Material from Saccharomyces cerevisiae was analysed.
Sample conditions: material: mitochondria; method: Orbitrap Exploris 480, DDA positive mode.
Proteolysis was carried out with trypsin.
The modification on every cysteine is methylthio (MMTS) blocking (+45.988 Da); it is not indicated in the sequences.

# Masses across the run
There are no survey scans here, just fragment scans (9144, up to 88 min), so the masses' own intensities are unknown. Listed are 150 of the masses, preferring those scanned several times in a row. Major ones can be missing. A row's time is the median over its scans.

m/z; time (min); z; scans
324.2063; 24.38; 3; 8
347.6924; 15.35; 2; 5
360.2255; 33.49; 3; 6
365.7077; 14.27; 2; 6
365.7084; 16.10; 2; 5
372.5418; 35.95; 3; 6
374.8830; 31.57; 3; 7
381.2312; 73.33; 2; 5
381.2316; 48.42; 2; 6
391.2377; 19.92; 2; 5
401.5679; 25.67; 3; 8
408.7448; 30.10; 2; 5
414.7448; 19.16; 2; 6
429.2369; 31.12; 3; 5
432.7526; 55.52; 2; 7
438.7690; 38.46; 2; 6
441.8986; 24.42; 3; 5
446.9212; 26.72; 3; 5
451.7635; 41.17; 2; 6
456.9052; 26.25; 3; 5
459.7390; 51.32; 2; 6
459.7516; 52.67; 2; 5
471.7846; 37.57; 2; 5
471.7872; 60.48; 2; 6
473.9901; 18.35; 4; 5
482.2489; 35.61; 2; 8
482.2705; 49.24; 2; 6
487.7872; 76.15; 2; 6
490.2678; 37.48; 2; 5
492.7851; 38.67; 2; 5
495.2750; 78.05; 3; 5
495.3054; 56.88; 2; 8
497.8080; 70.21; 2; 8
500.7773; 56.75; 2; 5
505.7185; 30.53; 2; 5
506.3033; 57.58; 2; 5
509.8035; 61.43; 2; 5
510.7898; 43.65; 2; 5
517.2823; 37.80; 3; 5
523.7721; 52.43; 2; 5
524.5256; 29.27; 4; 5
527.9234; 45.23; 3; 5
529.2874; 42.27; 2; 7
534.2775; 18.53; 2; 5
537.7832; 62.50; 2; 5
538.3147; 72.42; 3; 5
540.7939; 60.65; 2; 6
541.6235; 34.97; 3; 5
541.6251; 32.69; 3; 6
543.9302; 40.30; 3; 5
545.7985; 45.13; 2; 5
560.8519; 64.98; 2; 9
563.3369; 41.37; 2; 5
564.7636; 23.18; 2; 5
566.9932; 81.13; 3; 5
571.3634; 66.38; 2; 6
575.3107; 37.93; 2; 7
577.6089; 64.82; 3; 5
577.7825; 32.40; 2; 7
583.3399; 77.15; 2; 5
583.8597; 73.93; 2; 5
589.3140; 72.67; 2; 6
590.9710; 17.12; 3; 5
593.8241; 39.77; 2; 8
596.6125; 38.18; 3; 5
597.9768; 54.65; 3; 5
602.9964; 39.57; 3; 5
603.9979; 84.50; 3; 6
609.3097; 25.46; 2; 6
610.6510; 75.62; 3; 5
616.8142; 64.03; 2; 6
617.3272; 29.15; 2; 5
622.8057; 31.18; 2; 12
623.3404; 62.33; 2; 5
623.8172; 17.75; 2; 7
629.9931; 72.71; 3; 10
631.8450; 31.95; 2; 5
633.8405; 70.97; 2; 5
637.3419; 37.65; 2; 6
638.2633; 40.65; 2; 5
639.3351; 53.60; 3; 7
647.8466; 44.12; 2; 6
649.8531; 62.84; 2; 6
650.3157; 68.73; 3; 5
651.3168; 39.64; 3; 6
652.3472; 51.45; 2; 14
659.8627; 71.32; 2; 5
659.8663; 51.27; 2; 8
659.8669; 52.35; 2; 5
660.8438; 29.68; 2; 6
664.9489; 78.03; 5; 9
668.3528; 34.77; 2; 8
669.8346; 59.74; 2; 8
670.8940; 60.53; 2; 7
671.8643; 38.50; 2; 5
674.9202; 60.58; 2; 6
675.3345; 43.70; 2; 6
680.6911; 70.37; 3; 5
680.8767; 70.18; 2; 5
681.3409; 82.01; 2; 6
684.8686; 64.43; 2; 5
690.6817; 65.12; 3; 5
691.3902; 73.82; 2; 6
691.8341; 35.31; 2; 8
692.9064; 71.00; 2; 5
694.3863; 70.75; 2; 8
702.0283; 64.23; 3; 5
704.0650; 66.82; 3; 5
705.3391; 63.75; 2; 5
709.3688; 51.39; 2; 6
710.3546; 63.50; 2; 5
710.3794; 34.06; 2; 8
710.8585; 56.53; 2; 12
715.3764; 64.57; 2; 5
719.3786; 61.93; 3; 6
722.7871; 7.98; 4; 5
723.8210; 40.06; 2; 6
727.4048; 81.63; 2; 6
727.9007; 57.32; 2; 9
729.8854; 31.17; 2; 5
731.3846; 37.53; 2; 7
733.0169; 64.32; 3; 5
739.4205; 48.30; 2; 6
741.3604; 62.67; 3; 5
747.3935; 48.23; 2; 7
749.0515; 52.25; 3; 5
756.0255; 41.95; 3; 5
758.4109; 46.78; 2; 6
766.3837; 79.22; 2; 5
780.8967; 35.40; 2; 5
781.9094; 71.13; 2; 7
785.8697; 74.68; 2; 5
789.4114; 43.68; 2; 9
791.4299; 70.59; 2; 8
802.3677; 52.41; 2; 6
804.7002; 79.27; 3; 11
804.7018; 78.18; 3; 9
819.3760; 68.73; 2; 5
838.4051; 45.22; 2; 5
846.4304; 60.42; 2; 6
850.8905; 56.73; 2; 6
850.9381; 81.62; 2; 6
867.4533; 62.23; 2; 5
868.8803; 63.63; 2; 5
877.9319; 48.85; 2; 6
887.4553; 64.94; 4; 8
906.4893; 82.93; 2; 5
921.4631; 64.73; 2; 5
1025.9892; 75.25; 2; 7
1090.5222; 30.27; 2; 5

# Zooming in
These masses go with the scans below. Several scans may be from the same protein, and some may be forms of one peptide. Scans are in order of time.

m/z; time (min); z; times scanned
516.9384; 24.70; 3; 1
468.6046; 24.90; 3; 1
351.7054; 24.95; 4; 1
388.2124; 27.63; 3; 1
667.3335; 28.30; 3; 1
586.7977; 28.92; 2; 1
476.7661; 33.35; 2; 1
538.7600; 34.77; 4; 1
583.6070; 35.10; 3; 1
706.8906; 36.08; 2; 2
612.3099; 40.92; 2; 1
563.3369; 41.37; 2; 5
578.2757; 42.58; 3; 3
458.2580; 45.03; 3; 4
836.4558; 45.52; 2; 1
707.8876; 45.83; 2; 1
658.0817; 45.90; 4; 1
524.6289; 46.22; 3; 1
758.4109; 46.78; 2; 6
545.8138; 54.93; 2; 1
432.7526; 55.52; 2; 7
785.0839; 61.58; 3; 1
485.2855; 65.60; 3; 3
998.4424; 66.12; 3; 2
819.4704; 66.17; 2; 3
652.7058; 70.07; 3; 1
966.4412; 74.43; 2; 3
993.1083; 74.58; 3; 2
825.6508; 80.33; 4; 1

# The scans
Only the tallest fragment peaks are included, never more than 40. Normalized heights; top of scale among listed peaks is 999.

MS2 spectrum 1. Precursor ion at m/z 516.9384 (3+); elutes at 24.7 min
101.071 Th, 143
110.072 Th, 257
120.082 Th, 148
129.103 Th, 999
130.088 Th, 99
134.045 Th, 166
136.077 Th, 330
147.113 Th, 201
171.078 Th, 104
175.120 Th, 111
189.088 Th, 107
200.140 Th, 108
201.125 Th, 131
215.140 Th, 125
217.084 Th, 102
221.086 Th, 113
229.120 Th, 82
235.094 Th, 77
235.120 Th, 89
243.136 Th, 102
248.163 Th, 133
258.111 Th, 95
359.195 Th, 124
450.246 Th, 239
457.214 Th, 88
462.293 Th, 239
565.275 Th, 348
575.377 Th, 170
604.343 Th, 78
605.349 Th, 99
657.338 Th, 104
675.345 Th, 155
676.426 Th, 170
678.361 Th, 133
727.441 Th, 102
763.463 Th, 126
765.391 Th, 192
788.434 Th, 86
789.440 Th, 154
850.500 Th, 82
Peptide matches: {"AKPPTTSTSLDFQR": "highly likely"}
Source protein: Epsin-4 (ENT4, Q07872)
Annotation:
175.120,y1
450.246,y3
565.275,y4
678.361,y5
765.391,y6
675.345,y12++
200.140,b2
101.071,imm. Q
120.082,imm. F

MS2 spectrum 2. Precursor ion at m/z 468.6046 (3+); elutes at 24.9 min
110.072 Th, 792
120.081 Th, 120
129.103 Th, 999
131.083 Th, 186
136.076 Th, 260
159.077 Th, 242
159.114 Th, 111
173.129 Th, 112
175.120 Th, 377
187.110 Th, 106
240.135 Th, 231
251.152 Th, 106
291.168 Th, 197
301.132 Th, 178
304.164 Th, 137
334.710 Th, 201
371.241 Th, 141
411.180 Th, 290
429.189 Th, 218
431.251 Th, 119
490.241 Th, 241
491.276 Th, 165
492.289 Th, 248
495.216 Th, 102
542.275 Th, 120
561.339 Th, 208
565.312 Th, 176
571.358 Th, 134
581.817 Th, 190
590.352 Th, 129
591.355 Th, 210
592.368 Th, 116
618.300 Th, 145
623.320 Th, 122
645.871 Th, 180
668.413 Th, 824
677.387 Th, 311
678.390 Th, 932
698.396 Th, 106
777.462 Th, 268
Peptide matches: {"IKEDIHPSLPVR": "almost certain"}
Source protein: Glutamate--tRNA ligase, mitochondrial (MSE1, P48525)
Annotation:
175.120,y1
371.241,y3
571.358,y5
668.413,y6
334.710,y6++
581.817,y10++
645.871,y11++
291.168,b5-H2O++
110.072,imm. H

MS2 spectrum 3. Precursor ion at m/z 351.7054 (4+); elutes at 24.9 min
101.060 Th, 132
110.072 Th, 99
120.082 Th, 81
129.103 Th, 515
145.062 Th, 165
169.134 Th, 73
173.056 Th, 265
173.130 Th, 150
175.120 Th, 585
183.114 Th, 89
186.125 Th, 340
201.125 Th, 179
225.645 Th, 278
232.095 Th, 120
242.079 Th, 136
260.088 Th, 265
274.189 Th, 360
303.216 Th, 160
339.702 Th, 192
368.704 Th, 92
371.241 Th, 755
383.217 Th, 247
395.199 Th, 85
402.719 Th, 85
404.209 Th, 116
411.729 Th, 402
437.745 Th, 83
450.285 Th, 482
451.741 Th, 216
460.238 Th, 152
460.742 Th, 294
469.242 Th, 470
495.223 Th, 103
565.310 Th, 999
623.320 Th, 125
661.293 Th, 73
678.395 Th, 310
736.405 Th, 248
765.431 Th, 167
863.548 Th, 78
Peptide matches: {"IKEDIHPSLPVR": "highly likely"}
Source protein: Glutamate--tRNA ligase, mitochondrial (MSE1, P48525)
Annotation:
175.120,y1
274.189,y2
371.241,y3
186.125,y3++
736.405,b6
368.704,b6++
451.741,b8-H2O++
495.223,EDIH internal
110.072,imm. H

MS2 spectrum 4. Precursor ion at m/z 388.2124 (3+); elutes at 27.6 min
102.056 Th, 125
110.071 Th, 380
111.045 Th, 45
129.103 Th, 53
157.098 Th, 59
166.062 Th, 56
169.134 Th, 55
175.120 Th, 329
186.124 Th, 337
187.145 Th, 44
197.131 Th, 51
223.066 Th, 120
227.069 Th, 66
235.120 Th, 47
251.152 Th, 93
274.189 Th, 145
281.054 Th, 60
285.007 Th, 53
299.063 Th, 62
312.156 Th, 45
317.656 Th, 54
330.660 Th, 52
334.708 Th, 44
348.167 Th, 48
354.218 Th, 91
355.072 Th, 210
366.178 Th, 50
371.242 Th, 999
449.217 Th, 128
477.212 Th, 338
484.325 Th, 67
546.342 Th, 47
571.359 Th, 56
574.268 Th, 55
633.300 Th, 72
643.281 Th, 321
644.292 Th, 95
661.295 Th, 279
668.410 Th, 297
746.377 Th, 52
Against scan 2, this peptide measures about 241.18 Da lighter. The peaks in common include that scan's y1, y3, y5, y6 and y6++.
Peptide matches: {"EDIHPSLPVR": "almost certain"}
Source protein: Glutamate--tRNA ligase, mitochondrial (MSE1, P48525)
Annotation:
175.120,y1
274.189,y2
371.242,y3
186.124,y3++
484.325,y4
571.359,y5
668.410,y6
334.708,y6++
354.218,y3-NH3
227.069,b2-H2O
477.212,b4-H2O
574.268,b5-H2O
661.295,b6-H2O
102.056,a1
169.134,PV-CO internal
197.131,PV internal
235.120,HP internal
251.152,IH internal
366.178,DIH internal
110.071,imm. H

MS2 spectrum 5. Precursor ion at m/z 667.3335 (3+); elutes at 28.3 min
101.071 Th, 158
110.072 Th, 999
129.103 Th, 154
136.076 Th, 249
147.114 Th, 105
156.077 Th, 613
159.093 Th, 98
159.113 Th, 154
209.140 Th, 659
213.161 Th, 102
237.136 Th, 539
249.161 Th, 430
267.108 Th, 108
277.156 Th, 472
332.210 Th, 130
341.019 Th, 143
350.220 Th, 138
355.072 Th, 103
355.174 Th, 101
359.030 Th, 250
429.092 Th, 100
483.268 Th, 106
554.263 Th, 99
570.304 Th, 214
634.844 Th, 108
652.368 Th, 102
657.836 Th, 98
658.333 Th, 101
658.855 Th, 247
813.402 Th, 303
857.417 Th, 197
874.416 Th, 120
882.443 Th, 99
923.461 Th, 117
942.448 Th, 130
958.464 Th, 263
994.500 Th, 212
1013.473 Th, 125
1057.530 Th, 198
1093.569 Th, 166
Peptide matches: {"HVIVTTGVGQHQMWAAQH": "about even"}
Source protein: Acetolactate synthase catalytic subunit, mitochondrial (ILV2, P07342), if the peptide is right
Annotation:
156.077,y1
355.174,y3
882.443,y16++
237.136,b2
350.220,b3
267.108,y2-NH3
923.461,y17-NH3++
332.210,b3-H2O
209.140,a2
213.161,VI internal
101.071,imm. Q
110.072,imm. H
159.093,imm. W

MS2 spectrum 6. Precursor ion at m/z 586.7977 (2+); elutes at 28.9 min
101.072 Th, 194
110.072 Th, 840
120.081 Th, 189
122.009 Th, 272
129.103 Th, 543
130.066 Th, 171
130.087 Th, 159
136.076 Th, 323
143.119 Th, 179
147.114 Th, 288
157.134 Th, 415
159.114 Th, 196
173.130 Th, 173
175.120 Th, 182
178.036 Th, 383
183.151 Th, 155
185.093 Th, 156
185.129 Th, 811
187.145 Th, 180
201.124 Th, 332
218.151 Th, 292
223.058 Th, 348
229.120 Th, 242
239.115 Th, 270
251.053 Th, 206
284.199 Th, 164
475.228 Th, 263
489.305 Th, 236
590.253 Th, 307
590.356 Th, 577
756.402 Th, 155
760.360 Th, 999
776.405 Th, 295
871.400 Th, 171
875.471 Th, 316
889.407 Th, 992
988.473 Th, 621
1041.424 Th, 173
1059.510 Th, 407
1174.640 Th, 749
Peptide matches: {"IAVEGLDENGR": "almost certain"}
Source protein: Protein FMP42 (FMP42, Q04991)
Annotation:
175.120,y1
475.228,y4
590.253,y5
760.360,y7
889.407,y8
988.473,y9
1059.510,y10
185.129,b2
284.199,b3
871.400,y8-H2O
157.134,a2

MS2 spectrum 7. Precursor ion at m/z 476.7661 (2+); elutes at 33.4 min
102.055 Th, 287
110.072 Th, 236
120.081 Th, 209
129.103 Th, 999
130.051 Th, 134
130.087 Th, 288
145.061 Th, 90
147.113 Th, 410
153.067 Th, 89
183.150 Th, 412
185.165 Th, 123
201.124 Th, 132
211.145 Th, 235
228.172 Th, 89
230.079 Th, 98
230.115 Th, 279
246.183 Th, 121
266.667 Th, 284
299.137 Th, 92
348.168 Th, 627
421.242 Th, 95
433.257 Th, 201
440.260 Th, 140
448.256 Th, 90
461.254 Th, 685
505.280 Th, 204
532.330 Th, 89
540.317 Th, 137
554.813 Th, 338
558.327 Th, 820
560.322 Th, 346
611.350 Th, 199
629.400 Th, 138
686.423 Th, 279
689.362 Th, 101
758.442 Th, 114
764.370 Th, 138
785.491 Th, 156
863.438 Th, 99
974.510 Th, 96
Peptide matches: {"GHEGAGVVVK": "highly likely"}
Source protein: Alcohol dehydrogenase 3, mitochondrial (ADH3, P07246) (or a close relative)
Annotation:
147.113,y1
246.183,y2
629.400,y7
758.442,y8
448.256,y9++
129.103,y1-H2O
130.087,y1-NH3
228.172,y2-H2O
102.055,imm. E
110.072,imm. H

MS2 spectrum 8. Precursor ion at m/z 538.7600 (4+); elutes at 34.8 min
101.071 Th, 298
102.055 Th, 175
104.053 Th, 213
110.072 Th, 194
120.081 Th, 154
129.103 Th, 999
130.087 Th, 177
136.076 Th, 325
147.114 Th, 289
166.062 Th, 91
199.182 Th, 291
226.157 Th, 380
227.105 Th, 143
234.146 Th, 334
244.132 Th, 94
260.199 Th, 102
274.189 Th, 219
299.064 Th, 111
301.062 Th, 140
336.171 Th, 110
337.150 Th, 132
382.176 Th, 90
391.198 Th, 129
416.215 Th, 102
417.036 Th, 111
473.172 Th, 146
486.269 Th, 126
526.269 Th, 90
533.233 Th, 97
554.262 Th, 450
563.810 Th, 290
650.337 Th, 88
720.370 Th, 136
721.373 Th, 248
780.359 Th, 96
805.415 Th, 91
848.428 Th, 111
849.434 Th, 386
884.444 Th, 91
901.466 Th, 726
Peptide matches: {"DKFYPEMDPKPDSNVEIK": "highly likely"}
Source protein: Homocitrate dehydratase, mitochondrial (ACO2, P39533)
Annotation:
147.114,y1
260.199,y2
901.466,y8
563.810,y10++
244.132,b2
391.198,b3
554.262,b4
780.359,b6
129.103,y1-H2O
130.087,y1-NH3
884.444,y8-NH3
227.105,b2-NH3
526.269,a4
473.172,PEMD internal
102.055,imm. E
104.053,imm. M
120.081,imm. F
136.076,imm. Y

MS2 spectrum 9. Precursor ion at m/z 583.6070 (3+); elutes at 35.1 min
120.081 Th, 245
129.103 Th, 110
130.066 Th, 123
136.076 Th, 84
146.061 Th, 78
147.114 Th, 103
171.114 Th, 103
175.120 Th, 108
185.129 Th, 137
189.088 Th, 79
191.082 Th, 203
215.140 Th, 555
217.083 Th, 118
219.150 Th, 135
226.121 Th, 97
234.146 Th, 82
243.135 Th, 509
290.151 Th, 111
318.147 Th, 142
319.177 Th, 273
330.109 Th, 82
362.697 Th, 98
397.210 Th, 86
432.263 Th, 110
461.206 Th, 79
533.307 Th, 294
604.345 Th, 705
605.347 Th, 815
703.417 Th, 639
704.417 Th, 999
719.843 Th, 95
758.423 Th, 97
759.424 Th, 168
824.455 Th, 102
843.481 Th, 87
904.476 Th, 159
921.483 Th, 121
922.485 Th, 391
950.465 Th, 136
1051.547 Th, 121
Peptide matches: {"VFPMM(+15.99)VSHNSVDVDR": "less likely", "VFPM(+15.99)MVSHNSVDVDR": "less likely"}
Source protein: MEMO1 family protein MHO1 (MHO1, P47085), if the peptide is right
Annotation (best match):
175.120,y1
290.151,y2
219.150,a2
120.081,imm. F

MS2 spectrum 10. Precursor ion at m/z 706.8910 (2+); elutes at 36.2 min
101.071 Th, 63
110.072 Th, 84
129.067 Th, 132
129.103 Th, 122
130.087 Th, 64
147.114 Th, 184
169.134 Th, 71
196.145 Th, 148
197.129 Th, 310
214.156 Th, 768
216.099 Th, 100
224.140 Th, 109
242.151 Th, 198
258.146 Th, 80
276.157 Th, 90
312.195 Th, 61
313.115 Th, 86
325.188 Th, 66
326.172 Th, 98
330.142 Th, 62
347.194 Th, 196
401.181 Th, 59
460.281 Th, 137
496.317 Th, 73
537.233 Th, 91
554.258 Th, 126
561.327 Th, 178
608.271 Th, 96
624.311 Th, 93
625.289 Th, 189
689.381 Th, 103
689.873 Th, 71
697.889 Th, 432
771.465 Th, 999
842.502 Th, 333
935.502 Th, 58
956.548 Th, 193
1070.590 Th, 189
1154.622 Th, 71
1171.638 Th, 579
Peptide matches: {"QITNNAPLTLAEK": "almost certain"}
Source protein: Homocitrate dehydratase, mitochondrial (ACO2, P39533)
Annotation:
147.114,y1
276.157,y2
347.194,y3
460.281,y4
561.327,y5
771.465,y7
842.502,y8
956.548,y9
1070.590,y10
1171.638,y11
242.151,b2
129.103,y1-H2O
130.087,y1-NH3
258.146,y2-H2O
224.140,b2-H2O
325.188,b3-H2O
326.172,b3-NH3
554.258,b5-NH3
624.311,b6-H2O
935.502,b9-H2O
101.071,a1
214.156,a2
697.889,precursor-H2O++
216.099,TN internal
312.195,PLT internal
330.142,TNN internal
401.181,TNNA internal
496.317,PLTLA internal

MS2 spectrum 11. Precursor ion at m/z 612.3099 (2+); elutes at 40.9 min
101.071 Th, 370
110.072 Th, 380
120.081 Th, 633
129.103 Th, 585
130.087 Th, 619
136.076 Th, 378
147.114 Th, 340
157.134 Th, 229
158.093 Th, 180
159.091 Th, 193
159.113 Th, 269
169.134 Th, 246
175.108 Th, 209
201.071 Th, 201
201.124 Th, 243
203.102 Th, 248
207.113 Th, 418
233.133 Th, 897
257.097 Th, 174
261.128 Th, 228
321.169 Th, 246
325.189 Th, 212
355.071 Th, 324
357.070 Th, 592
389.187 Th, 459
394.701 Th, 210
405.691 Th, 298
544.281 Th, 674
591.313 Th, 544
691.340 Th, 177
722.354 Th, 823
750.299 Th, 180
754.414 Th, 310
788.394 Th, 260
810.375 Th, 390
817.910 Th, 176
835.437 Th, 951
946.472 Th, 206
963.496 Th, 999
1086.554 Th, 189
Peptide matches: {"M(+15.99)LQLMSETVR": "highly likely"}
Source protein: Mitochondrial-processing peptidase subunit alpha (MAS2, P11914)
Annotation:
591.313,y5
722.354,y6
835.437,y7
963.496,y8
261.128,b2
389.187,b3
158.093,y1-NH3
946.472,y8-NH3
325.189,b3-CH4SO
233.133,a2
101.071,imm. Q

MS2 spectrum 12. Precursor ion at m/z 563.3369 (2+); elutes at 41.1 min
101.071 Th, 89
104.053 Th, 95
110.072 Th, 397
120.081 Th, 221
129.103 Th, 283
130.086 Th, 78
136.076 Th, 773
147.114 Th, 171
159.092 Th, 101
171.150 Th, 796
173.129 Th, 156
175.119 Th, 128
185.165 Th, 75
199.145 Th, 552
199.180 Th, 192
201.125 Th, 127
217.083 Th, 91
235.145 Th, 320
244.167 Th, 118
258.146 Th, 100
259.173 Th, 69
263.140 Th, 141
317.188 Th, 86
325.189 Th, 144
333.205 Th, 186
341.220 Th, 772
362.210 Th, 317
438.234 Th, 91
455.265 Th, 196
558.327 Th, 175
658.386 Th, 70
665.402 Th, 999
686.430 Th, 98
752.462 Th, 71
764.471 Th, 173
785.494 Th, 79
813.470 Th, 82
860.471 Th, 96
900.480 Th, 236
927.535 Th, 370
Peptide matches: {"VVYVPINPPK": "almost certain"}
Source protein: Probable kynurenine--oxoglutarate transaminase BNA3 (BNA3, P47039)
Annotation:
147.114,y1
244.167,y2
341.220,y3
455.265,y4
665.402,y6
333.205,y6++
764.471,y7
927.535,y8
199.145,b2
362.210,b3
558.327,b5
129.103,y1-H2O
130.086,y1-NH3
438.234,y4-NH3
171.150,a2
235.145,VY-CO internal
263.140,VY internal
325.189,PIN internal
136.076,imm. Y

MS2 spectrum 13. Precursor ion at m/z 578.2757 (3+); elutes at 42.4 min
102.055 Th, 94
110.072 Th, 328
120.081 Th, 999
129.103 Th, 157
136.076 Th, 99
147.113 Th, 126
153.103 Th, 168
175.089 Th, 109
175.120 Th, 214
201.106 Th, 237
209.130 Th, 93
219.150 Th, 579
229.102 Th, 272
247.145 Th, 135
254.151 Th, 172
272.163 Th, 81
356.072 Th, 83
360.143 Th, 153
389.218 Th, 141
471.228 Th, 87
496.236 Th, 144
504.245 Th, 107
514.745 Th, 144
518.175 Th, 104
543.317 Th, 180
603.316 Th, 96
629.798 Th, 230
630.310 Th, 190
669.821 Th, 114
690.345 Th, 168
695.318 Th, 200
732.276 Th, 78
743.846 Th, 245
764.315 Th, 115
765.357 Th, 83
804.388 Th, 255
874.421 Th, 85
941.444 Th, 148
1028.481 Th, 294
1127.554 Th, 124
Peptide matches: {"VFPMMVSHNSVDVDR": "almost certain"}
Source protein: MEMO1 family protein MHO1 (MHO1, P47085)
Annotation:
175.120,y1
389.218,y3
504.245,y4
603.316,y5
690.345,y6
804.388,y7
941.444,y8
471.228,y8++
1028.481,y9
514.745,y9++
1127.554,y10
629.798,y11++
695.318,y12++
743.846,y13++
496.236,y13+++
247.145,b2
219.150,a2
201.106,PM-CO internal
229.102,PM internal
360.143,PMM internal
110.072,imm. H
120.081,imm. F

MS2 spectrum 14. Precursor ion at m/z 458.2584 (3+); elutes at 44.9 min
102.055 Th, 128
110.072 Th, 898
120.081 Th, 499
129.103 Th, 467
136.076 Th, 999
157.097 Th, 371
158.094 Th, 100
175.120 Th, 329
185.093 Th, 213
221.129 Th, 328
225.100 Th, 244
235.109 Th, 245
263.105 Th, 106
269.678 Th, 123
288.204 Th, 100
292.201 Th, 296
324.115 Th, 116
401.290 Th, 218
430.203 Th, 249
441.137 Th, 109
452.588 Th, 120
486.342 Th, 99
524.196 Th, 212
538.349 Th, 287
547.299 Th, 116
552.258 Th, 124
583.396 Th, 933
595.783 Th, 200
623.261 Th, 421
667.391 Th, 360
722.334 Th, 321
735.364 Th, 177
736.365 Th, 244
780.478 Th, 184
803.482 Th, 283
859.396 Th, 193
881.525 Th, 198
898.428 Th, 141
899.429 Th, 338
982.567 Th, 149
Peptide matches: {"KDFTTIEHLLR": "almost certain"}
Source protein: Succinate dehydrogenase assembly factor 1, mitochondrial (SDH6, Q3E785)
Annotation:
175.120,y1
288.204,y2
401.290,y3
538.349,y4
269.678,y4++
667.391,y5
780.478,y6
881.525,y7
982.567,y8
158.094,y1-NH3
452.588,precursor-NH3+++
102.055,imm. E
110.072,imm. H
120.081,imm. F

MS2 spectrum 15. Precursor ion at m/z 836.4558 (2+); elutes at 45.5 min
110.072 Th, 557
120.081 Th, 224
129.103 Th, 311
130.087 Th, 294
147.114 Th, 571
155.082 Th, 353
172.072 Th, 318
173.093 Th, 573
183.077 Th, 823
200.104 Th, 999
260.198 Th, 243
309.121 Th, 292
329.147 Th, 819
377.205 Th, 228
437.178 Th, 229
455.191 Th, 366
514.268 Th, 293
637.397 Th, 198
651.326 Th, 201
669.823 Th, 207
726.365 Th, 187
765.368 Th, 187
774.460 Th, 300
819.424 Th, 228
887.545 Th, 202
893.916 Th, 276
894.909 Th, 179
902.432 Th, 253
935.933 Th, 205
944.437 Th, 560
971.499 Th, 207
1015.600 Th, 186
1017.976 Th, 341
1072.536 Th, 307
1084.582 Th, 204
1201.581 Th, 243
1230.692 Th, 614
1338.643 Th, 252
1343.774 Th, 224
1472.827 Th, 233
Peptide matches: {"AQELSQQLHTYLIK": "almost certain"}
Source protein: MEMO1 family protein MHO1 (MHO1, P47085)
Annotation:
147.114,y1
260.198,y2
637.397,y5
774.460,y6
887.545,y7
1015.600,y8
1230.692,y10
1343.774,y11
1472.827,y12
200.104,b2
329.147,b3
129.103,y1-H2O
130.087,y1-NH3
183.077,b2-NH3
110.072,imm. H

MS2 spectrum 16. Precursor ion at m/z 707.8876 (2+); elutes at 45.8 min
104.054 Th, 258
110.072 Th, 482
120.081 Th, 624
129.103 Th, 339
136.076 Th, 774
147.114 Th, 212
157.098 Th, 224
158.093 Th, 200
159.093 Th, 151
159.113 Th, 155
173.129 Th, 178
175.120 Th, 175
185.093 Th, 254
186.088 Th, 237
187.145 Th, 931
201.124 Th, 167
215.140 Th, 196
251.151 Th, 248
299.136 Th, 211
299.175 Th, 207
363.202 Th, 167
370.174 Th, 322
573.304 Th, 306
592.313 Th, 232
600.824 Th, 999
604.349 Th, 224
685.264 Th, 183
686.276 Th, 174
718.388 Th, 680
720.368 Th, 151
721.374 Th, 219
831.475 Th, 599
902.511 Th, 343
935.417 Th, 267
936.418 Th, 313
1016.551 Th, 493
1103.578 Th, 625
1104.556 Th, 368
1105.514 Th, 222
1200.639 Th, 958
Peptide matches: {"TLPSNALNQLTSR": "almost certain"}
Source protein: Acetolactate synthase catalytic subunit, mitochondrial (ILV2, P07342)
Annotation:
175.120,y1
363.202,y3
604.349,y5
718.388,y6
831.475,y7
902.511,y8
1016.551,y9
1103.578,y10
1200.639,y11
600.824,y11++
215.140,b2
158.093,y1-NH3
592.313,y11-NH3++
187.145,a2
157.098,PS-CO internal
185.093,PS internal
186.088,NA internal
299.136,PSN internal
299.175,NAL internal
370.174,PSNA internal

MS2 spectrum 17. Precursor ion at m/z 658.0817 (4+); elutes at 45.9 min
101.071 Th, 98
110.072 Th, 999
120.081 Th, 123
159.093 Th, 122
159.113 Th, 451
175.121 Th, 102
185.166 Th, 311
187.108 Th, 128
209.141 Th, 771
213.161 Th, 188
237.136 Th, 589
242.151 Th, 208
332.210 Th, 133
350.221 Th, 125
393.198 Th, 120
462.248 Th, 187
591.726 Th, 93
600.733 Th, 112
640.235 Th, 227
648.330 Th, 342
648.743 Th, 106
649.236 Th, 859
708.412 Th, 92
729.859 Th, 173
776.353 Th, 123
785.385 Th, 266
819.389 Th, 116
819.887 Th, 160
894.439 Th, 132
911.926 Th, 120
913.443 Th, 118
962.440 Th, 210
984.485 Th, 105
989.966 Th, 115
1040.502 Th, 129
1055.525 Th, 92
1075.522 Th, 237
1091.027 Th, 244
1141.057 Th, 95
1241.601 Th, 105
Peptide matches: {"HVIVTTGVGQHQMWAAQHWTWR": "almost certain"}
Source protein: Acetolactate synthase catalytic subunit, mitochondrial (ILV2, P07342)
Annotation:
175.121,y1
462.248,y3
648.330,y4
785.385,y5
393.198,y5++
913.443,y6
984.485,y7
1055.525,y8
1241.601,y9
819.389,y12++
911.926,y14++
989.966,y16++
1040.502,y17++
1091.027,y18++
237.136,b2
350.221,b3
708.412,b7
332.210,b3-H2O
1075.522,b19-H2O++
209.141,a2
185.166,VI-CO internal
213.161,VI internal
101.071,imm. Q
110.072,imm. H
159.093,imm. W
819.887,y12++ isotope

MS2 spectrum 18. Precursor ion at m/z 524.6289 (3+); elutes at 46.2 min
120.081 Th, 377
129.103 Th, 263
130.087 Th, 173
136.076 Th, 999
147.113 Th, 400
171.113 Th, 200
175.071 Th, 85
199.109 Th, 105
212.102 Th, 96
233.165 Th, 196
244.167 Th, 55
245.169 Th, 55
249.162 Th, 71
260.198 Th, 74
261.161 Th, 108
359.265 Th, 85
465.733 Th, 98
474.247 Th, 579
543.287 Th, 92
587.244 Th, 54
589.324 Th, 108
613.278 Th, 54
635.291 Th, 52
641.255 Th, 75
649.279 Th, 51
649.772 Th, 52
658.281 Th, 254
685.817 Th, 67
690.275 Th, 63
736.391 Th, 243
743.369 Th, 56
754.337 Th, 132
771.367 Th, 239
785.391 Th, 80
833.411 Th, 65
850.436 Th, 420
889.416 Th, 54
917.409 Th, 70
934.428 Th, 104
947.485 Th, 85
Peptide matches: {"IFILGPSHHIYFK": "highly likely"}
Source protein: MEMO1 family protein MHO1 (MHO1, P47085)
Annotation:
147.113,y1
543.287,y9++
261.161,b2
129.103,y1-H2O
130.087,y1-NH3
233.165,a2
120.081,imm. F
136.076,imm. Y
Probably mixed in: TPNFDDVLK [z=2] - b2 199.109, y2 260.198, y3 359.265, b6 690.275, y6 736.391, y7 850.436, y8 947.485

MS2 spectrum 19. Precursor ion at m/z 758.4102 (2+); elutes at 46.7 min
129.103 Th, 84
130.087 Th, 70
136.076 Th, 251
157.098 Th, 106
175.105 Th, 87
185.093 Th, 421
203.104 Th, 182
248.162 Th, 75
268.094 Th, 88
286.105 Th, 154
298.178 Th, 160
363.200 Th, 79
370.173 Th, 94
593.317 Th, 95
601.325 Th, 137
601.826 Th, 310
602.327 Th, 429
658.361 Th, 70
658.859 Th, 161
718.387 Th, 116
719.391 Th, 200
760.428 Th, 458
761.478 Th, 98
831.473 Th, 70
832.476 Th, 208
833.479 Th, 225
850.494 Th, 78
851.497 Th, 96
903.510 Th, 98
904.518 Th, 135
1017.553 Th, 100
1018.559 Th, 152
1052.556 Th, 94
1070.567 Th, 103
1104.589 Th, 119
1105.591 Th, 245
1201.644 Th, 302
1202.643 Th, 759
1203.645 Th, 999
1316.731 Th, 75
Relative to scan 16, the neutral mass is about 101.05 Da heavier. Recurring here: scan 16's y3, y6 and y7.
Peptide matches: {"TTLPSNALNQLTSR": "highly likely"}
Source protein: Acetolactate synthase catalytic subunit, mitochondrial (ILV2, P07342)
Annotation:
363.200,y3
718.387,y6
831.473,y7
203.104,b2
185.093,b2-H2O
298.178,b3-H2O
175.105,a2

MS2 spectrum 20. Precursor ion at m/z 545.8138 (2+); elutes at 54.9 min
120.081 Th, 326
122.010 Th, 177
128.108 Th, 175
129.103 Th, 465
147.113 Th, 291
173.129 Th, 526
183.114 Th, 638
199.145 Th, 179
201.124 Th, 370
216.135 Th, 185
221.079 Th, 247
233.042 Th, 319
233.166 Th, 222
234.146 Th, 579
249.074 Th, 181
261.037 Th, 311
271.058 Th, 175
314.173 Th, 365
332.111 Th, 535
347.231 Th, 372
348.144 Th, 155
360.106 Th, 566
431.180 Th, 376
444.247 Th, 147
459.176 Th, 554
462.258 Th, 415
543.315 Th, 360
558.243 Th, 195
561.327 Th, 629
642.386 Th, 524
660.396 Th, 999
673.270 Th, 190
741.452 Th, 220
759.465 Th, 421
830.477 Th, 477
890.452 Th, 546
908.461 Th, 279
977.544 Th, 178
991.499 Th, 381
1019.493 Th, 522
Peptide matches: {"IFNDIVTLR": "highly likely"}
Source protein: Sporulation protein RMD8 (RMD8, P43620)
Annotation:
830.477,y7
977.544,y8
233.166,a2
120.081,imm. F

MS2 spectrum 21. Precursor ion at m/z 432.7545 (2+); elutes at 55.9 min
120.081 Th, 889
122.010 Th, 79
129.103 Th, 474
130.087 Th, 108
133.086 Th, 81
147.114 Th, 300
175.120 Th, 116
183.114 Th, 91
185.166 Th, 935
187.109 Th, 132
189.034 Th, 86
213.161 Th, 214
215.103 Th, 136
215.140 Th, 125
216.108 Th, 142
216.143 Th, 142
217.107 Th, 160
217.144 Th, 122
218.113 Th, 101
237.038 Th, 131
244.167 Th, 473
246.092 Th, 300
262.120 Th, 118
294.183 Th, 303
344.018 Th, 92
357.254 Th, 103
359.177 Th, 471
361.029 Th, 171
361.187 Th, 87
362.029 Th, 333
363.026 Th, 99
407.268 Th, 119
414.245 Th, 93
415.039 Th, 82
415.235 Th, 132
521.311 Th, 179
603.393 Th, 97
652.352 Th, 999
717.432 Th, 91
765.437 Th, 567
Peptide matches: {"FNFVLPK": "highly likely"}
Source protein: Acetolactate synthase catalytic subunit, mitochondrial (ILV2, P07342)
Annotation:
147.114,y1
244.167,y2
357.254,y3
603.393,y5
717.432,y6
262.120,b2
129.103,y1-H2O
130.087,y1-NH3
361.187,NFV internal
120.081,imm. F

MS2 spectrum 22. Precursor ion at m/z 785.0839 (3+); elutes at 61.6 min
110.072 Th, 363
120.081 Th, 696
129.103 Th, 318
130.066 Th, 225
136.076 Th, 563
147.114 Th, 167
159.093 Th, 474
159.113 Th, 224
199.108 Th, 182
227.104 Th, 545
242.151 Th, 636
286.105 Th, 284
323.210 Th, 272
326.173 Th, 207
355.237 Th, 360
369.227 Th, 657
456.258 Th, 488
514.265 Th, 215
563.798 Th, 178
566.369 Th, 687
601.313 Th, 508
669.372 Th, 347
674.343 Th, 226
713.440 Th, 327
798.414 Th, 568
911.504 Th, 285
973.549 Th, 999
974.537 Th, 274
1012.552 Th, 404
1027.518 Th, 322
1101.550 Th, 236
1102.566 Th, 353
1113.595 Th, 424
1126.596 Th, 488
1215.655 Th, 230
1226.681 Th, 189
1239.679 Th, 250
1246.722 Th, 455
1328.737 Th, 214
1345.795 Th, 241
Peptide matches: {"VDPNSDRLQLLEPFKPWNGK": "highly likely"}
Source protein: Homocitrate dehydratase, mitochondrial (ACO2, P39533)
Annotation:
147.114,y1
601.313,y5
1102.566,y9
1215.655,y10
1328.737,y11
129.103,y1-H2O
1012.552,y17-H2O++
355.237,LQL internal
120.081,imm. F
159.093,imm. W

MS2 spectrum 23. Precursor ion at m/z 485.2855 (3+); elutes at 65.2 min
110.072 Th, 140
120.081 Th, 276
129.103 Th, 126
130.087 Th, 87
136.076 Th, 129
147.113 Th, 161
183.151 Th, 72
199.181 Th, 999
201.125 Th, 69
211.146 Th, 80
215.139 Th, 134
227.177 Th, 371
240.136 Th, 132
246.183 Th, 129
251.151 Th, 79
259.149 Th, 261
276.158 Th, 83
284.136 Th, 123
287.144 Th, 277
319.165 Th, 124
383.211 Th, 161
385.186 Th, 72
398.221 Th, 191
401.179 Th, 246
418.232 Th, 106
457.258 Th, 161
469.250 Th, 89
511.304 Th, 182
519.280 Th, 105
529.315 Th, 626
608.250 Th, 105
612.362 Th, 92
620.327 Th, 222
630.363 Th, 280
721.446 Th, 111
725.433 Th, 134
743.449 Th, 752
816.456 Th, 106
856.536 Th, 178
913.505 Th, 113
Peptide matches: {"FIHIPLLTTVGDK": "almost certain"}
Source protein: Glutamate--tRNA ligase, mitochondrial (MSE1, P48525)
Annotation:
147.113,y1
319.165,y3
418.232,y4
519.280,y5
620.327,y6
398.221,b3
511.304,b4
721.446,b6
129.103,y1-H2O
130.087,y1-NH3
110.072,imm. H
120.081,imm. F

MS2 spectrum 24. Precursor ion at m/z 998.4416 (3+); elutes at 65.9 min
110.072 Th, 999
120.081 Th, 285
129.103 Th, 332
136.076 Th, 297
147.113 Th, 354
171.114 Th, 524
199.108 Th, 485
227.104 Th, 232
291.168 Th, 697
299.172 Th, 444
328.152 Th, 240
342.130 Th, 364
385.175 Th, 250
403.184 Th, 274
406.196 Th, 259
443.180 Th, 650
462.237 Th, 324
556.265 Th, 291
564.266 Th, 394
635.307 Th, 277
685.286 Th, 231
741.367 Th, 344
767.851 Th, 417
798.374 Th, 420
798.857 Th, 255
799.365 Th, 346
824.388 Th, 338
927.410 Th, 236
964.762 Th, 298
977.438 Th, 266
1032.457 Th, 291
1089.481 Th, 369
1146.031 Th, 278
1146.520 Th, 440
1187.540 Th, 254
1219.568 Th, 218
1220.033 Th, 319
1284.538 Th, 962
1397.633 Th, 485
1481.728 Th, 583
Peptide matches: {"TPEDLM(+15.99)LNWDDLHLGNDAEYASADGSK": "almost certain"}
Source protein: Mitochondrial peculiar membrane protein 1 (MPM1, P40364)
Annotation:
147.113,y1
291.168,y3
406.196,y4
564.266,y6
635.307,y7
798.374,y8
927.410,y9
1284.538,y13
1397.633,y14
767.851,y15++
824.388,y16++
1032.457,y19++
1089.481,y20++
1146.031,y21++
964.762,y26+++
199.108,b2
328.152,b3
443.180,b4
556.265,b5
798.857,b13++
129.103,y1-H2O
685.286,b6-H2O
171.114,a2
227.104,PE internal
342.130,PED internal
110.072,imm. H
136.076,imm. Y
799.365,b13++ isotope

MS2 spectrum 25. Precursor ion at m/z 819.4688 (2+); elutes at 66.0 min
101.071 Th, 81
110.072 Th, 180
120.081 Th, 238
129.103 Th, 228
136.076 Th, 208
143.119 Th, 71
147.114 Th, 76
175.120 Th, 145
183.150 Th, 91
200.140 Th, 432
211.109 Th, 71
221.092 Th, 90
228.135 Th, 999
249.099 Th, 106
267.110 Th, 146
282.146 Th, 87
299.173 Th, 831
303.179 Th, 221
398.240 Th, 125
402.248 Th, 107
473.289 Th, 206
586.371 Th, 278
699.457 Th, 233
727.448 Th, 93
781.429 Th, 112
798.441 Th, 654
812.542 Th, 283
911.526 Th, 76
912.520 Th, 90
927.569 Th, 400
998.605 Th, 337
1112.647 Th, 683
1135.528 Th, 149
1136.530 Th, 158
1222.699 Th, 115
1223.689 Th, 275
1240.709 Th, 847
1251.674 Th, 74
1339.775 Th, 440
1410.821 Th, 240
Peptide matches: {"NLAVQNADLIIAVGAR": "almost certain"}
Source protein: Acetolactate synthase catalytic subunit, mitochondrial (ILV2, P07342)
Annotation:
175.120,y1
303.179,y3
402.248,y4
473.289,y5
586.371,y6
699.457,y7
812.542,y8
927.569,y9
998.605,y10
1112.647,y11
1240.709,y12
1339.775,y13
1410.821,y14
228.135,b2
299.173,b3
398.240,b4
1222.699,y12-H2O
1223.689,y12-NH3
211.109,b2-NH3
282.146,b3-NH3
200.140,a2
101.071,imm. Q

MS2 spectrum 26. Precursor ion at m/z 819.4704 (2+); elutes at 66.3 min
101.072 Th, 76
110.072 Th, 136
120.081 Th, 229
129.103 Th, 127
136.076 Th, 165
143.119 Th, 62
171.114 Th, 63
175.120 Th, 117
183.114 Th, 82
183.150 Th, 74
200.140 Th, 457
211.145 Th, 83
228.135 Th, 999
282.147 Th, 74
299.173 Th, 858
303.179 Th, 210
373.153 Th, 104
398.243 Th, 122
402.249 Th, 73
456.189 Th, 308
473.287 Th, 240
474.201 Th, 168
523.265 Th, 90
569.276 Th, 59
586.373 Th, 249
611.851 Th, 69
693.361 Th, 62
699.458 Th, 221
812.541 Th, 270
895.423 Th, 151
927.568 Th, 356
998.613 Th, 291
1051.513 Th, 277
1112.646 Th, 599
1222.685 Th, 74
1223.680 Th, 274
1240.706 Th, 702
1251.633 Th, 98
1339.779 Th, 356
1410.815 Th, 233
The same precursor as scan 25 and at about the same time. Shared peaks include that scan's y7, y8, y9, y10, y11, y12, y13 and y14.
Peptide matches: {"NLAVQNADLIIAVGAR": "almost certain"}
Source protein: Acetolactate synthase catalytic subunit, mitochondrial (ILV2, P07342)
Annotation:
175.120,y1
303.179,y3
402.249,y4
473.287,y5
586.373,y6
699.458,y7
812.541,y8
927.568,y9
998.613,y10
1112.646,y11
1240.706,y12
1339.779,y13
1410.815,y14
228.135,b2
299.173,b3
398.243,b4
1222.685,y12-H2O
1223.680,y12-NH3
611.851,y12-H2O++
282.147,b3-NH3
200.140,a2
143.119,AV-CO internal
171.114,AV internal
101.072,imm. Q

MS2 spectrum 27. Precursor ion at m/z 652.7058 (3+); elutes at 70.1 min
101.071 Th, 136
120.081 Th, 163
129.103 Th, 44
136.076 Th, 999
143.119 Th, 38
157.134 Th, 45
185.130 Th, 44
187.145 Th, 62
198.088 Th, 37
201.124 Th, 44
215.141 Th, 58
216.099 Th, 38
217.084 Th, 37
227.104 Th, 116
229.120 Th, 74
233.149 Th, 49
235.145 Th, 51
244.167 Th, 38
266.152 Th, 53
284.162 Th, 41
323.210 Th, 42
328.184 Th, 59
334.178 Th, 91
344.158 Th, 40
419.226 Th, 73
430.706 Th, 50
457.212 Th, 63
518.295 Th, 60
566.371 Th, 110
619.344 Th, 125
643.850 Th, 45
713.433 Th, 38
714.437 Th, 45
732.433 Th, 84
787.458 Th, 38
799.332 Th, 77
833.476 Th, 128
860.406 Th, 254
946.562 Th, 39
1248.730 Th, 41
Peptide matches: {"IATLSPEIGQLTLTVGSAGK": "highly likely"}
Source protein: Probable kynurenine--oxoglutarate transaminase BNA3 (BNA3, P47039)
Annotation:
419.226,y5
518.295,y6
619.344,y7
732.433,y8
833.476,y9
946.562,y10
185.130,b2
129.103,y1-H2O
157.134,a2
101.071,imm. Q

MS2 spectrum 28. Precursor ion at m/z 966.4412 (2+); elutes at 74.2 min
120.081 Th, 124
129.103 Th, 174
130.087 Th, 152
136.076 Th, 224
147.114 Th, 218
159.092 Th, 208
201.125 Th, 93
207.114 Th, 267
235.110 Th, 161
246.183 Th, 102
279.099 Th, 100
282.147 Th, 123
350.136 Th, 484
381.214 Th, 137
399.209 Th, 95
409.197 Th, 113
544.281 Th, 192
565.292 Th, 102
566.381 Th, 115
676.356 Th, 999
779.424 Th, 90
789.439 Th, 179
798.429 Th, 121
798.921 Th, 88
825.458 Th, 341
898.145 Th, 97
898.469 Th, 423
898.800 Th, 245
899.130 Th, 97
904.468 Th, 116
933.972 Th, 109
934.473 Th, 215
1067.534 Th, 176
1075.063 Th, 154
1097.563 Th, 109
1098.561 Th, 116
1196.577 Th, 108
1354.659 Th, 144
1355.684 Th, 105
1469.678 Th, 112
Peptide matches: {"AYDLDGTEYDIPGLMMK": "almost certain"}
Source protein: Homocitrate dehydratase, mitochondrial (ACO2, P39533)
Annotation:
147.114,y1
409.197,y3
676.356,y6
789.439,y7
904.468,y8
1067.534,y9
1196.577,y10
1354.659,y12
1469.678,y13
235.110,b2
350.136,b3
129.103,y1-H2O
130.087,y1-NH3
207.114,a2
279.099,YD internal
399.209,PGLM internal
136.076,imm. Y

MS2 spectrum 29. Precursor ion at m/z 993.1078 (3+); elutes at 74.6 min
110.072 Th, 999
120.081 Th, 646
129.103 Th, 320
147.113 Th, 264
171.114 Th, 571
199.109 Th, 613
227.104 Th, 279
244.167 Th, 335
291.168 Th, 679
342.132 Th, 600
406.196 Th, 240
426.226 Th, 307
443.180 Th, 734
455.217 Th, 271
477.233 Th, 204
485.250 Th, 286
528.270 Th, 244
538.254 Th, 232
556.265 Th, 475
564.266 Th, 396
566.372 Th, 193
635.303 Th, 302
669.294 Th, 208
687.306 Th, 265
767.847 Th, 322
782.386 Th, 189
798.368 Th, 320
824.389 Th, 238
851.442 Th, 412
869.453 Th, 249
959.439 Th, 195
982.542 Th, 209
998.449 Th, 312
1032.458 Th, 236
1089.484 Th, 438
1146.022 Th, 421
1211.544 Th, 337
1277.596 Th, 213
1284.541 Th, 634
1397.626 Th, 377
Against scan 24, the neutral mass is about 16.00 Da lighter. Shared peaks include that scan's y8, y13, y14, y15++, y16++, y19++, y20++ and y21++. Shifted by that mass, divided by the ion's charge: scan 24's y26+++ to 959.439.
Peptide matches: {"TPEDLMLNWDDLHLGNDAEYASADGSK": "almost certain"}
Source protein: Mitochondrial peculiar membrane protein 1 (MPM1, P40364)
Annotation:
147.113,y1
291.168,y3
406.196,y4
477.233,y5
564.266,y6
635.303,y7
798.368,y8
998.449,y10
1284.541,y13
1397.626,y14
767.847,y15++
824.389,y16++
1032.458,y19++
1089.484,y20++
1146.022,y21++
1211.544,y22++
959.439,y26+++
199.109,b2
443.180,b4
556.265,b5
687.306,b6
129.103,y1-H2O
538.254,b5-H2O
669.294,b6-H2O
782.386,b7-H2O
171.114,a2
528.270,a5
227.104,PE internal
342.132,PED internal
455.217,PEDL internal
110.072,imm. H

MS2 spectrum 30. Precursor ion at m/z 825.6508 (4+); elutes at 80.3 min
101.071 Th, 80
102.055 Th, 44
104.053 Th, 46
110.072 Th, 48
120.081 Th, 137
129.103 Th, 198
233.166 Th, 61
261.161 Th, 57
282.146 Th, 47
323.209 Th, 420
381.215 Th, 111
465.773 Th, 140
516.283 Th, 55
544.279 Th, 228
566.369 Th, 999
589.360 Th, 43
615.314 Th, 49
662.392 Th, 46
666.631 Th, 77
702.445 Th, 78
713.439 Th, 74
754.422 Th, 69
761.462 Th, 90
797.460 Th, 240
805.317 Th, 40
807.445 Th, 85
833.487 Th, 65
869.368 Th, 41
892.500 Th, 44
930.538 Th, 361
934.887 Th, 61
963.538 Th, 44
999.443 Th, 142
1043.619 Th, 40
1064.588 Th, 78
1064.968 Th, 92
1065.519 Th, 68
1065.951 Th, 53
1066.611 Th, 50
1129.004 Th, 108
Peptide matches: {"LFKPMDHDTDMAEHSLEMQLPMLVETLK": "highly likely"}
Source protein: MEMO1 family protein MHO1 (MHO1, P47085)
Annotation:
589.360,y5
702.445,y6
833.487,y7
930.538,y8
465.773,y8++
1043.619,y9
261.161,b2
999.443,b17++
666.631,b17+++
1064.968,b18++
1129.004,b19++
129.103,y1-H2O
807.445,y14-H2O++
869.368,b15-H2O++
233.166,a2
101.071,imm. Q
102.055,imm. E
104.053,imm. M
110.072,imm. H
120.081,imm. F

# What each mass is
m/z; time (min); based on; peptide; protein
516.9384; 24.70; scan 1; AKPPTTSTSLDFQR; ENT4
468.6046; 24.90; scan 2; IKEDIHPSLPVR; MSE1
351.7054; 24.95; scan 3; IKEDIHPSLPVR; MSE1
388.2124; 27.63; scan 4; EDIHPSLPVR; MSE1
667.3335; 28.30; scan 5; HVIVTTGVGQHQMWAAQH (only a guess); ILV2, if the peptide is right
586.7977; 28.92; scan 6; IAVEGLDENGR; FMP42
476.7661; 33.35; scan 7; GHEGAGVVVK; ADH3 (or a close relative)
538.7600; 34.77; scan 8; DKFYPEMDPKPDSNVEIK; ACO2
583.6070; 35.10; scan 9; VFPMM(+15.99)VSHNSVDVDR (only a guess); MHO1, if the peptide is right
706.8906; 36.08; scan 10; QITNNAPLTLAEK; ACO2
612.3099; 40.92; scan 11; M(+15.99)LQLMSETVR; MAS2
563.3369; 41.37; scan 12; VVYVPINPPK; BNA3
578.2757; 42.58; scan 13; VFPMMVSHNSVDVDR; MHO1
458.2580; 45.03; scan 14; KDFTTIEHLLR; SDH6
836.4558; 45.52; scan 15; AQELSQQLHTYLIK; MHO1
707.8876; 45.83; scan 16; TLPSNALNQLTSR; ILV2
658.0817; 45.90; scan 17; HVIVTTGVGQHQMWAAQHWTWR; ILV2
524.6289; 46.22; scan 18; IFILGPSHHIYFK; MHO1
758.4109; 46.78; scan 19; TTLPSNALNQLTSR; ILV2
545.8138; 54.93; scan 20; IFNDIVTLR; RMD8
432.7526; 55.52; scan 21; FNFVLPK; ILV2
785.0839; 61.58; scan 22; VDPNSDRLQLLEPFKPWNGK; ACO2
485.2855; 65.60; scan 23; FIHIPLLTTVGDK; MSE1
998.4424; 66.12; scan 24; TPEDLM(+15.99)LNWDDLHLGNDAEYASADGSK; MPM1
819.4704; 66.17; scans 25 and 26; NLAVQNADLIIAVGAR; ILV2
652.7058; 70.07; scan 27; IATLSPEIGQLTLTVGSAGK; BNA3
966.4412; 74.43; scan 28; AYDLDGTEYDIPGLMMK; ACO2
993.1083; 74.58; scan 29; TPEDLMLNWDDLHLGNDAEYASADGSK; MPM1
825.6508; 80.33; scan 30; LFKPMDHDTDMAEHSLEMQLPMLVETLK; MHO1

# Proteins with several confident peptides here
- Scans 2, 3, 4 and 23: 3 peptides of Glutamate--tRNA ligase, mitochondrial (MSE1, P48525). These scans cover residues 35-46 and 278-290 of its 536 residues.
- Scans 8, 10, 22 and 28: 4 peptides of Homocitrate dehydratase, mitochondrial (ACO2, P39533). These scans cover residues 47-59, 544-581 and 635-651 of its 789 residues.
- Scans 12 and 27: 2 peptides of Probable kynurenine--oxoglutarate transaminase BNA3 (BNA3, P47039). These scans cover residues 163-172 and 252-271 of its 444 residues.
- Scans 13, 15, 18 and 30: 4 peptides of MEMO1 family protein MHO1 (MHO1, P47085). These scans cover residues 17-30, 73-85, 125-152 and 163-177 of its 338 residues. Scan 9 may belong here too.
- Scans 16, 17, 19, 21, 25 and 26: 5 peptides of Acetolactate synthase catalytic subunit, mitochondrial (ILV2, P07342). These scans cover residues 131-137, 266-279, 361-376 and 490-511 of its 687 residues. Scan 5 may belong here too.